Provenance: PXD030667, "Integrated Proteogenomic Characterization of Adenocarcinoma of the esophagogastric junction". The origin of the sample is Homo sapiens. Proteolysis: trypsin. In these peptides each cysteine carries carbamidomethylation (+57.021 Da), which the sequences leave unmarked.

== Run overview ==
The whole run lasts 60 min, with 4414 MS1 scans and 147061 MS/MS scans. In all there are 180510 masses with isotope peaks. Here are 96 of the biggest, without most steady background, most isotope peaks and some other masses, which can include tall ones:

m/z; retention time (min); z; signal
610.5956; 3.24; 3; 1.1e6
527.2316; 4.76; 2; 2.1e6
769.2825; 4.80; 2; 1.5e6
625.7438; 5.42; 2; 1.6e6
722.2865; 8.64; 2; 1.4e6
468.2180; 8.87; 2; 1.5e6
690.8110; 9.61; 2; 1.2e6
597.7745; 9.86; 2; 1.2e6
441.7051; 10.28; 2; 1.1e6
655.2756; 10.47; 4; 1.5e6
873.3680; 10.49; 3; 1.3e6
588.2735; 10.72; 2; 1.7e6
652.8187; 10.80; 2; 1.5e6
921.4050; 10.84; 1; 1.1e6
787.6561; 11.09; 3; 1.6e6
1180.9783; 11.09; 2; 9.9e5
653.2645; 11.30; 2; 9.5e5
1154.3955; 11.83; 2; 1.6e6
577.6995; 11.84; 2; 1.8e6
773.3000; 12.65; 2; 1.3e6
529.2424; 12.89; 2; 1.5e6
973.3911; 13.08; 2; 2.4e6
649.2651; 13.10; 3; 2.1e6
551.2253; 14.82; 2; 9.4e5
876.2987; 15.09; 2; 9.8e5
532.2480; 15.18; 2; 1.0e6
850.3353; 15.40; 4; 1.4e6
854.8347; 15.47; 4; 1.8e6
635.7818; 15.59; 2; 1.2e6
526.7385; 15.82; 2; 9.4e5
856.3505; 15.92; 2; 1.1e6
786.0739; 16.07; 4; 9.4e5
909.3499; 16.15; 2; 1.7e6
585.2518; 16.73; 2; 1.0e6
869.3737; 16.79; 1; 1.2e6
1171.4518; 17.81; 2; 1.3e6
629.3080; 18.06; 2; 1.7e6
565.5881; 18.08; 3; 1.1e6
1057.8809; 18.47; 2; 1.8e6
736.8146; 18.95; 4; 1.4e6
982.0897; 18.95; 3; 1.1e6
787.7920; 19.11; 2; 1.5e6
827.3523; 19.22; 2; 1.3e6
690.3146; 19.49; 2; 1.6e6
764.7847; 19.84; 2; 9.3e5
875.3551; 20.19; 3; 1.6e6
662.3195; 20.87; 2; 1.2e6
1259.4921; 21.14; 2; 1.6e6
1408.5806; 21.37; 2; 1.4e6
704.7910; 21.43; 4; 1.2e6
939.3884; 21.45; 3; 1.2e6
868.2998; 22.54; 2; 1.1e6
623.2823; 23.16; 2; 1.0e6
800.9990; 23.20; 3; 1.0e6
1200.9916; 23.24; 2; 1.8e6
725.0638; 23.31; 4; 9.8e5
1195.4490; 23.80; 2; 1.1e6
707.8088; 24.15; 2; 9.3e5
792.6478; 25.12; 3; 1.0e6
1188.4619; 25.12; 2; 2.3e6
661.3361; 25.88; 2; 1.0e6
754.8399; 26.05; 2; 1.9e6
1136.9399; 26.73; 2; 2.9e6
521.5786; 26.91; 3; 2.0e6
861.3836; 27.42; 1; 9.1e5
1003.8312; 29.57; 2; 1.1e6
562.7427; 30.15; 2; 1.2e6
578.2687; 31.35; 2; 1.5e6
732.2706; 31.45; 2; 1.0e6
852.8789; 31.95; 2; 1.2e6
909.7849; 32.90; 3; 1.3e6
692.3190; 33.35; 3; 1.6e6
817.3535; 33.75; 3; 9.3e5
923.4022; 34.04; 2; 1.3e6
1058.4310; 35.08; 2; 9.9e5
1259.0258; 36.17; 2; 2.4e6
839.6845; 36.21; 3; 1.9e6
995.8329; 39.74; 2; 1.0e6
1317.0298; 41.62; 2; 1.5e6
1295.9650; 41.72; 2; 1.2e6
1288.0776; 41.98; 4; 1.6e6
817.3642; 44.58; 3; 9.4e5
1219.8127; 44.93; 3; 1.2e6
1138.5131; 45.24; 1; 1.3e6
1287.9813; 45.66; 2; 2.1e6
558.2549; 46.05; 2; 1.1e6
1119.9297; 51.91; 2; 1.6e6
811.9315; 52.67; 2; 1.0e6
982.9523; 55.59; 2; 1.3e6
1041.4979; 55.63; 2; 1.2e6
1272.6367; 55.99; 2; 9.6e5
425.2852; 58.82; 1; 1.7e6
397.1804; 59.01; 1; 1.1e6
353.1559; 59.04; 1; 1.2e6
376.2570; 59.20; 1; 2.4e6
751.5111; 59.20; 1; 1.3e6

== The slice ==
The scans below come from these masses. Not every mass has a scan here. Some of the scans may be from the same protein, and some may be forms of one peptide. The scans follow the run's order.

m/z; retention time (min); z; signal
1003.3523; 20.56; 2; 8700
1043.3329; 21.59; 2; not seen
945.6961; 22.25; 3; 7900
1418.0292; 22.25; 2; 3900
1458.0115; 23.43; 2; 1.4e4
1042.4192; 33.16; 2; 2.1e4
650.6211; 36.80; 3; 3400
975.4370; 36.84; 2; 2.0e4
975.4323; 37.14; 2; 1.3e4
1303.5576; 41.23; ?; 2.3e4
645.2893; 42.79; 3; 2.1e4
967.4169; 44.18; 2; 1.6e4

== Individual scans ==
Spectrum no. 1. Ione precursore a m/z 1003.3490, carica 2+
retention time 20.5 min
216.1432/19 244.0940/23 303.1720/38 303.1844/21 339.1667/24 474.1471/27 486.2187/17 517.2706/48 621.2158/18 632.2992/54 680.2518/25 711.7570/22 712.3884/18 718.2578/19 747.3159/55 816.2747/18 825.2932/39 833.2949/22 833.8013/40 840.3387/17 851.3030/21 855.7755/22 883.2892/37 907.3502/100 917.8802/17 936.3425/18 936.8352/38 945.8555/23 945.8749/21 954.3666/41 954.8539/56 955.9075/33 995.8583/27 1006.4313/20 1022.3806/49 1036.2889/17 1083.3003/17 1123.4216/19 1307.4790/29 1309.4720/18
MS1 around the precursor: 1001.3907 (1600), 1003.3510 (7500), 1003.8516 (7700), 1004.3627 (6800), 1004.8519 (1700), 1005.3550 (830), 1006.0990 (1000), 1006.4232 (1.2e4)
Best match: ELNEDDS(ph)TDCDDDVQR 0.98
From: E3 ubiquitin-protein ligase RNF139 (RNF139, Q8WU17)
Peak labels: 907.3502 is y7, 747.3159 is y6, 632.2992 is y5, 1022.3806 is y8, 517.2706 is y4, 954.3666 is prec-H3PO4++, 833.8013 is y14-H3PO4++ isotope, 303.1720 is y2, 1307.4790 is y11-H3PO4, 474.1471 is internal-NEDD, 339.1667 is b3-H2O, 244.0940 is internal-NE, 711.7570 is y12-H3PO4++, 833.2949 is y14-H3PO4++, 1123.4216 is y9, 816.2747 is y13-H2O++, 486.2187 is b4

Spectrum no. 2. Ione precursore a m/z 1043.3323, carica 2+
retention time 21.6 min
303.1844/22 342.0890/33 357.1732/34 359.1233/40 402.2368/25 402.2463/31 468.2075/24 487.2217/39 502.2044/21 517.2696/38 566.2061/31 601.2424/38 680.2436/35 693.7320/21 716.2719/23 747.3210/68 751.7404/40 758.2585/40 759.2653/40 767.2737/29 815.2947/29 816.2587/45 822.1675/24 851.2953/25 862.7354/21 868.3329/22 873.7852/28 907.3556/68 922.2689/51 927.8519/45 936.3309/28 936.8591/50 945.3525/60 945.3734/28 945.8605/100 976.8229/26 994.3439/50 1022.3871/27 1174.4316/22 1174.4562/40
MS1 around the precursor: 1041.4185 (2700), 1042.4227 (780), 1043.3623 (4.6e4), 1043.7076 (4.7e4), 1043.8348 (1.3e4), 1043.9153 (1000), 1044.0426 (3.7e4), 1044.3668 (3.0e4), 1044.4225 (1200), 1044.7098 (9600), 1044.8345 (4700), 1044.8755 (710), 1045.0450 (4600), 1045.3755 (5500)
Against scan 1, the neutral mass is about 79.97 Da heavier. The peaks in common include scan 1's y4, y6, y7 and y8.
Best match: ELNEDDS(ph)T(ph)DCDDDVQR 0.99
From: E3 ubiquitin-protein ligase RNF139 (RNF139, Q8WU17)
Peak labels: 747.3210 is y6, 907.3556 is y7, 922.2689 is y14++, 994.3439 is prec-H3PO4++, 816.2587 is y13-H3PO4++, 751.7404 is y12-H3PO4++, 517.2696 is y4, 601.2424 is b5, 357.1732 is b3, 402.2463 is y3, 1022.3871 is y8, 468.2075 is b4-H2O, 716.2719 is b6

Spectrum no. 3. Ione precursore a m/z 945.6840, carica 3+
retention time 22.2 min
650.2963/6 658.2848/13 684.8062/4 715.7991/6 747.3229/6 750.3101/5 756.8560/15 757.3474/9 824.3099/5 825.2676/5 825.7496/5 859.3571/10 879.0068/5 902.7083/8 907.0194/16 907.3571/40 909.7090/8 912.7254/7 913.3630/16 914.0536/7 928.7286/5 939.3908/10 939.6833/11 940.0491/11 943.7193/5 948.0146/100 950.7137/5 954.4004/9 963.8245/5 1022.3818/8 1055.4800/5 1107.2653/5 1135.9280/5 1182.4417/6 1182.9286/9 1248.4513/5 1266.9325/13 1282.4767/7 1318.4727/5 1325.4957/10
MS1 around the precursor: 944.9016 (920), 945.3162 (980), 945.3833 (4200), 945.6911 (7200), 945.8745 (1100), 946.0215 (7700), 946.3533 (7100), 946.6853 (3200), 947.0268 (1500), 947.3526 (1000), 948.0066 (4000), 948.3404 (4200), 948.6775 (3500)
Best match: EAAAESDRELNEDDS(ph)TDCDDDVQR 0.45 or EAAAES(ph)DRELNEDDSTDCDDDVQR 0.25 or EAAAESDRELNEDDST(ph)DCDDDVQR 0.15
The doubt is over which residue is modified.
From: E3 ubiquitin-protein ligase RNF139 (RNF139, Q8WU17)
Peak labels (best match): 907.3571 is y7, 1266.9325 is b22++, 658.2848 is b12++, 939.6833 is prec-H2O+++, 1022.3818 is y8, 1282.4767 is y21++, 747.3229 is y6, 715.7991 is b13++, 1182.4417 is y19++, 825.2676 is y13++, 1055.4800 is b10-NH3

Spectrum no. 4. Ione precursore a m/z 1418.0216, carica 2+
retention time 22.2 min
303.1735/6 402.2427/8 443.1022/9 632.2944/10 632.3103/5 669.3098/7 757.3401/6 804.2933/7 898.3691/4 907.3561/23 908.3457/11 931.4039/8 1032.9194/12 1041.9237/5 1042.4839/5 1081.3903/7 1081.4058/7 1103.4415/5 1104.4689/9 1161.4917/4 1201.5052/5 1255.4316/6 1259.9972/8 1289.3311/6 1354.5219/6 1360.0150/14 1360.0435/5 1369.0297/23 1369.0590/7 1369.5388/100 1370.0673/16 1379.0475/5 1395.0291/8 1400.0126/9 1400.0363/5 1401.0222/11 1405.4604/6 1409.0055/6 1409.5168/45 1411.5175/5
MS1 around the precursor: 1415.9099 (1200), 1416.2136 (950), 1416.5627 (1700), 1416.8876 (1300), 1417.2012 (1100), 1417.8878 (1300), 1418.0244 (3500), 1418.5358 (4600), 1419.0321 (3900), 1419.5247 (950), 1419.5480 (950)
Against scan 1, the neutral mass is about 829.35 Da heavier. Shared peaks include that scan's y2, y5 and y7.
Best match: EAAAESDRELNEDDS(ph)TDCDDDVQR 0.65 or EAAAESDRELNEDDST(ph)DCDDDVQR 0.20 or another sequence or form 0.15
The doubt is over which residue is modified.
From: E3 ubiquitin-protein ligase RNF139 (RNF139, Q8WU17)
Peak labels (best match): 1409.5168 is prec-NH3++, 1369.0297 is prec-H3PO4++, 907.3561 is y7, 632.2944 is y5, 402.2427 is y3, 1081.4058 is y17++, 303.1735 is y2, 1409.0055 is prec-H2O++, 1405.4604 is y11

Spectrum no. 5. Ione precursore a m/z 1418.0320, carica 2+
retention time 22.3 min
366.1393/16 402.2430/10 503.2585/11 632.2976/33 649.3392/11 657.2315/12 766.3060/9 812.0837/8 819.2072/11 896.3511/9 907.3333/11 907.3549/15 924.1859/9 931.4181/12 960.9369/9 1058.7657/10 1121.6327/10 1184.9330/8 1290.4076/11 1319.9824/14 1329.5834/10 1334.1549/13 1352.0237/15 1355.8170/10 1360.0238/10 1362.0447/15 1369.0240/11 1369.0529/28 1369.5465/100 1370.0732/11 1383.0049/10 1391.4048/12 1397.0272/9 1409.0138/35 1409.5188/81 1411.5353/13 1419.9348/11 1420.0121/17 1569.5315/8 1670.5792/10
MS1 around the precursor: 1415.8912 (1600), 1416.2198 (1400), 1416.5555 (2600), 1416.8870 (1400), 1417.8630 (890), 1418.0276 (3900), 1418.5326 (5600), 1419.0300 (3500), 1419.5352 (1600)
Best match: EAAAESDRELNEDDS(ph)TDCDDDVQR 0.40 or EAAAESDRELNEDDST(ph)DCDDDVQR 0.10 or EAAAES(ph)DRELNEDDSTDCDDDVQR 0.05 or another sequence or form 0.45
The doubt is over which residue is modified.
From: E3 ubiquitin-protein ligase RNF139 (RNF139, Q8WU17), if the peptide is right
Peak labels (best match): 1409.5188 is prec-NH3++, 1409.0138 is prec-H2O++, 632.2976 is y5, 1369.0529 is prec-H3PO4++, 907.3549 is y7, 907.3333 is b16++, 1290.4076 is y10, 402.2430 is y3

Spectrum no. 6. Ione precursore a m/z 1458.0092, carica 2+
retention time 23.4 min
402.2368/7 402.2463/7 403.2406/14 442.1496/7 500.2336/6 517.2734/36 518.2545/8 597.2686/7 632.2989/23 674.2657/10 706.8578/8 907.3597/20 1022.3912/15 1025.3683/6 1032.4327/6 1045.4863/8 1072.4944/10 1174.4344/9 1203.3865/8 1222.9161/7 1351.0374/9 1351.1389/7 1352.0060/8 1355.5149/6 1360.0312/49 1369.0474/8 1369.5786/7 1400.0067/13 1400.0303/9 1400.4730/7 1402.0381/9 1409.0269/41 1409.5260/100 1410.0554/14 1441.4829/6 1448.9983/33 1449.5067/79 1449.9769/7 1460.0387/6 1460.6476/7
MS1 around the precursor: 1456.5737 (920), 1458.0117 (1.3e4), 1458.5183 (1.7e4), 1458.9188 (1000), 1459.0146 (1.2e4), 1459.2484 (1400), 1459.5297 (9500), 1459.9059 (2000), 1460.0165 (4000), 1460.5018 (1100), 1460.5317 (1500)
Best match: EAAAESDRELNEDDS(ph)T(ph)DCDDDVQR 0.45 or EAAAES(ph)DRELNEDDS(ph)TDCDDDVQR 0.25 or EAAAES(ph)DRELNEDDST(ph)DCDDDVQR 0.20
The doubt is over which residue is modified.
From: E3 ubiquitin-protein ligase RNF139 (RNF139, Q8WU17)
Peak labels (best match): 1409.5260 is prec-H3PO4++ isotope, 1449.5067 is prec-NH3++, 1409.0269 is prec-H3PO4++, 517.2734 is y4, 1448.9983 is prec-H2O++, 632.2989 is y5, 907.3597 is y7, 1022.3912 is y8, 1072.4944 is b10, 674.2657 is b7, 1203.3865 is y9, 402.2463 is y3

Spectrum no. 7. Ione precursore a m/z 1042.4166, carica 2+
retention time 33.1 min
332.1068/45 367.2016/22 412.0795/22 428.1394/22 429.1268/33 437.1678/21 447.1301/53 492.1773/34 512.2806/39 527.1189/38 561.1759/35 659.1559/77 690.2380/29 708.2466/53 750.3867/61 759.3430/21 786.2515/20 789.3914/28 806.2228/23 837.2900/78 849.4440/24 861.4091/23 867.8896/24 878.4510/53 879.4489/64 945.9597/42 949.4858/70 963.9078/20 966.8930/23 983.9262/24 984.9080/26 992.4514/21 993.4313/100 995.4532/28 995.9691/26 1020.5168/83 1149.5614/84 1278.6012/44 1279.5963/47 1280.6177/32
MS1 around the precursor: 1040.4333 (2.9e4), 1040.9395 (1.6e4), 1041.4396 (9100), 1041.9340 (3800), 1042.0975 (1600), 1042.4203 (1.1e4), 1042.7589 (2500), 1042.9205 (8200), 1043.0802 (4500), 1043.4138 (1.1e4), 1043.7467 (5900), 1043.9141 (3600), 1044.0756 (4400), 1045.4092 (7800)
Best match: NGVIQHTGAAAEEFNDDT(ph)D 0.99
From: E3 ubiquitin-protein ligase RNF139 (RNF139, Q8WU17)
Peak labels: 993.4313 is prec-H3PO4++, 1149.5614 is b12, 1020.5168 is b11, 837.2900 is y7-H3PO4, 659.1559 is y5, 949.4858 is b10, 750.3867 is b7, 708.2466 is y6-H3PO4, 878.4510 is b9, 447.1301 is y4-H3PO4, 1279.5963 is b13 isotope, 332.1068 is y3-H3PO4, 1278.6012 is b13, 512.2806 is b5, 561.1759 is y5-H3PO4, 789.3914 is b8-H2O, 806.2228 is y6, 861.4091 is b9-NH3, 966.8930 is b18-H2O++, 367.2016 is b4-NH3, 412.0795 is y3-H2O

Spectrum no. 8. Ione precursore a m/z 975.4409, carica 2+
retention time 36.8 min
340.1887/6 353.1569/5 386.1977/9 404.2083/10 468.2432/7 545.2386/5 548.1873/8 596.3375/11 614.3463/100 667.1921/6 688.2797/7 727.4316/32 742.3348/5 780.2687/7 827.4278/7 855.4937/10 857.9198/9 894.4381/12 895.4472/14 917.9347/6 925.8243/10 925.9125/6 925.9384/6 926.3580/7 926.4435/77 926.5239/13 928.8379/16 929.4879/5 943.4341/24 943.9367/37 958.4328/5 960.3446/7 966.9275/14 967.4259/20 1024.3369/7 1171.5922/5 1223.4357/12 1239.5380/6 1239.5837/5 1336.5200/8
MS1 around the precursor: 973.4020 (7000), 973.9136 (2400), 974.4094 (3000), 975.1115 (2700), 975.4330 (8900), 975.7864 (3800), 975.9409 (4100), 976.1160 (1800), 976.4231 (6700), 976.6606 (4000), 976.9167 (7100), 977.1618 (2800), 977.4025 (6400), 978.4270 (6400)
Best match: HSQS(ph)M(ox)IEDAQLPLEQK 0.80 or HS(ph)QSM(ox)IEDAQLPLEQK 0.20
The doubt is over which residue is modified.
From: Ras GTPase-activating-like protein IQGAP2 (IQGAP2, Q13576)
Peak labels (best match): 614.3463 is y5, 926.4435 is prec-H3PO4++, 943.9367 is prec-CH4SO++ isotope, 727.4316 is y6, 943.4341 is prec-CH4SO++, 967.4259 is prec-NH3++ isotope, 966.9275 is prec-NH3++, 926.5239 is y8, 1223.4357 is b10, 596.3375 is y5-H2O, 404.2083 is y3, 855.4937 is y7, 386.1977 is y3-H2O, 857.9198 is y15-H3PO4++, 548.1873 is b9++, 1336.5200 is b11, 1024.3369 is b8, 468.2432 is internal-PLEQ, 780.2687 is b6, 926.3580 is b8-H3PO4, 960.3446 is b8-CH4SO, 667.1921 is b5, 353.1569 is b3

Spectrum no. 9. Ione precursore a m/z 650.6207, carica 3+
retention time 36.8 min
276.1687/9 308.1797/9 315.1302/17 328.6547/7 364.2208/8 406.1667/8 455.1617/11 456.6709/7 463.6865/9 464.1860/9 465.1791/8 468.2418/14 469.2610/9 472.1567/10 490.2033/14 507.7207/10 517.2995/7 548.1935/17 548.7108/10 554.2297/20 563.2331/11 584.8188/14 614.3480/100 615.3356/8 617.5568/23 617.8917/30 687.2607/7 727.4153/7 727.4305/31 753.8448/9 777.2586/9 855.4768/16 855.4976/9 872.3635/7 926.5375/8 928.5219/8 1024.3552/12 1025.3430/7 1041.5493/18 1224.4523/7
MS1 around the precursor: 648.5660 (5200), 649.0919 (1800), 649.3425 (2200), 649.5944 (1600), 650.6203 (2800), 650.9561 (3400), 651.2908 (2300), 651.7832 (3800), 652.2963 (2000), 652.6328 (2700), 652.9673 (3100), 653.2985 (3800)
Best match: HSQS(ph)M(ox)IEDAQLPLEQK 0.45 or HS(ph)QSM(ox)IEDAQLPLEQK 0.40
The doubt is over which residue is modified.
From: Ras GTPase-activating-like protein IQGAP2 (IQGAP2, Q13576)
Peak labels (best match): 614.3480 is y5, 727.4305 is y6, 1041.5493 is y9, 548.1935 is b9++, 315.1302 is internal-DAQ, 468.2418 is internal-PLEQ, 1024.3552 is b8, 563.2331 is b10-H3PO4++, 455.1617 is b7++, 464.1860 is b8-H3PO4++ isotope, 463.6865 is b8-H3PO4++, 855.4976 is y7, 406.1667 is b7-H3PO4++, 926.5375 is y8, 364.2208 is y6++, 517.2995 is y4

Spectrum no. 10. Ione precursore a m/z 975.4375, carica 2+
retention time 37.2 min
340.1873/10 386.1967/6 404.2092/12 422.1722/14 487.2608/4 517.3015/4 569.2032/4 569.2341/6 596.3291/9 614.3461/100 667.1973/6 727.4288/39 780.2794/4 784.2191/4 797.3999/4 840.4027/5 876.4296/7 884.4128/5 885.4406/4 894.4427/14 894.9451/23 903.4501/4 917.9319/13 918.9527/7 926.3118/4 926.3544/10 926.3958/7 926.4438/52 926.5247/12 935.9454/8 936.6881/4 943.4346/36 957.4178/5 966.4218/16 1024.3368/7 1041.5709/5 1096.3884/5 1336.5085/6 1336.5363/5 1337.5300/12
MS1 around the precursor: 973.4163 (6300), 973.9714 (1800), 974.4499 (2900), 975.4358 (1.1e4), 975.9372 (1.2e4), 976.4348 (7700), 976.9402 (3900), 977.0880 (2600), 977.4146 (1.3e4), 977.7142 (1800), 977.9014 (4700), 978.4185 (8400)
Best match: HSQS(ph)M(ox)IEDAQLPLEQK 0.55 or HS(ph)QSM(ox)IEDAQLPLEQK 0.40
The doubt is over which residue is modified.
From: Ras GTPase-activating-like protein IQGAP2 (IQGAP2, Q13576)
Peak labels (best match): 614.3461 is y5, 926.4438 is prec-H3PO4++, 727.4288 is y6, 943.4346 is prec-CH4SO++, 966.4218 is prec-H2O++, 422.1722 is b4-H3PO4, 926.5247 is y8, 404.2092 is y3, 926.3544 is b8-H3PO4, 340.1873 is internal-PLE, 596.3291 is y5-H2O, 1024.3368 is b8, 386.1967 is y3-H2O, 667.1973 is b5, 1041.5709 is y9, 1336.5363 is b11, 780.2794 is b6, 517.3015 is y4, 569.2032 is b5-H3PO4

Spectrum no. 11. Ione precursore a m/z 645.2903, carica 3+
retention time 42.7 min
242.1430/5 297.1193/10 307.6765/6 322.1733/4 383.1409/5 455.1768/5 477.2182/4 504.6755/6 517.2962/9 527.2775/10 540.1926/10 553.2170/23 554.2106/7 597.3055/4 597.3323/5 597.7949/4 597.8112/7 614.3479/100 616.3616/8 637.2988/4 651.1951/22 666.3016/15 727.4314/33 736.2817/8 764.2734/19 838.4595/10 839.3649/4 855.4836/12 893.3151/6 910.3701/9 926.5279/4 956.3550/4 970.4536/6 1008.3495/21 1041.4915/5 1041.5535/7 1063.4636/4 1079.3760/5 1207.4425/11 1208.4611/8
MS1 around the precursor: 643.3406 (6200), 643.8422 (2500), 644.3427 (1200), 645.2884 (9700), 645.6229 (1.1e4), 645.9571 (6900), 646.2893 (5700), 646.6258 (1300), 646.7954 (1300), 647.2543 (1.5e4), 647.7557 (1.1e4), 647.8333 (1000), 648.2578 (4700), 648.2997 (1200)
Best match: HS(ph)QSMIEDAQLPLEQK 0.60 or HSQS(ph)MIEDAQLPLEQK 0.40
The doubt is over which residue is modified.
From: Ras GTPase-activating-like protein IQGAP2 (IQGAP2, Q13576)
Peak labels (best match): 614.3479 is y5, 727.4314 is y6, 553.2170 is b5-H3PO4, 651.1951 is b5, 1008.3495 is b8, 764.2734 is b6, 666.3016 is b6-H3PO4, 855.4836 is y7, 1207.4425 is b10, 540.1926 is b9++, 838.4595 is y7-NH3, 910.3701 is b8-H3PO4, 517.2962 is y4, 736.2817 is a6, 1041.5535 is y9, 504.6755 is b8++, 893.3151 is b7, 307.6765 is y5++, 597.3323 is y5-NH3, 1079.3760 is b9, 926.5279 is y8

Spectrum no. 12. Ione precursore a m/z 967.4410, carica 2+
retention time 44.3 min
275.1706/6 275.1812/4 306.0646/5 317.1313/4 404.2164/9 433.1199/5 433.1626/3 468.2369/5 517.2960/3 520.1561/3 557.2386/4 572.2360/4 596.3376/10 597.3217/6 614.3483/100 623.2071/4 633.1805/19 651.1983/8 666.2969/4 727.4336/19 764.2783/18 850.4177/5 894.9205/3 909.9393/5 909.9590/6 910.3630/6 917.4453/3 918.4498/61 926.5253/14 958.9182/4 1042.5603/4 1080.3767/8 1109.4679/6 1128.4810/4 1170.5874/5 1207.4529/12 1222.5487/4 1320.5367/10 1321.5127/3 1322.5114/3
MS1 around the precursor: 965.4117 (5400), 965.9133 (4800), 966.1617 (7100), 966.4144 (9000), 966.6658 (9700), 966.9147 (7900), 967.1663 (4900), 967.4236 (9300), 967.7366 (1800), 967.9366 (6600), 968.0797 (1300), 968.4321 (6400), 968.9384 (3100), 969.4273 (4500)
Best match: HS(ph)QSMIEDAQLPLEQK 0.95
From: Ras GTPase-activating-like protein IQGAP2 (IQGAP2, Q13576)
Peak labels: 614.3483 is y5, 918.4498 is prec-H3PO4++, 727.4336 is y6, 633.1805 is b5-H2O, 764.2783 is b6, 926.5253 is y8, 1207.4529 is b10, 1320.5367 is b11, 596.3376 is y5-H2O, 404.2164 is y3, 651.1983 is b5, 910.3630 is b8-H3PO4, 1109.4679 is b10-H3PO4, 597.3217 is y5-NH3, 275.1706 is y2, 1170.5874 is y10, 433.1199 is b3, 1222.5487 is b11-H3PO4, 958.9182 is prec-NH3++, 666.2969 is b6-H3PO4, 517.2960 is y4, 520.1561 is b4

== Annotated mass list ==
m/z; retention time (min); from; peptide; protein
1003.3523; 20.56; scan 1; ELNEDDS(ph)TDCDDDVQR; RNF139
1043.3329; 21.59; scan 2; ELNEDDS(ph)T(ph)DCDDDVQR; RNF139
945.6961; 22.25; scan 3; EAAAESDRELNEDDS(ph)TDCDDDVQR (site uncertain); RNF139
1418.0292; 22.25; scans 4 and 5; EAAAESDRELNEDDS(ph)TDCDDDVQR (site uncertain); RNF139
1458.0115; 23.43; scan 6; EAAAESDRELNEDDS(ph)T(ph)DCDDDVQR (site uncertain); RNF139
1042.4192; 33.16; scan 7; NGVIQHTGAAAEEFNDDT(ph)D; RNF139
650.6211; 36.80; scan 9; HSQS(ph)M(ox)IEDAQLPLEQK (site uncertain); IQGAP2
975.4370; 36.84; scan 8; HSQS(ph)M(ox)IEDAQLPLEQK (site uncertain); IQGAP2
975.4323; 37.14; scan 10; HSQS(ph)M(ox)IEDAQLPLEQK (site uncertain); IQGAP2
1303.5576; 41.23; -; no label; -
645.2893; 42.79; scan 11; HS(ph)QSMIEDAQLPLEQK (site uncertain); IQGAP2
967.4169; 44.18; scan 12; HS(ph)QSMIEDAQLPLEQK; IQGAP2

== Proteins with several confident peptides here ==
- Scans 1, 2, 3, 4, 6 and 7: 3 peptides of E3 ubiquitin-protein ligase RNF139 (RNF139, Q8WU17). These scans cover residues 620-643 and 646-664 of its 664 residues. Scan 5 may belong here too.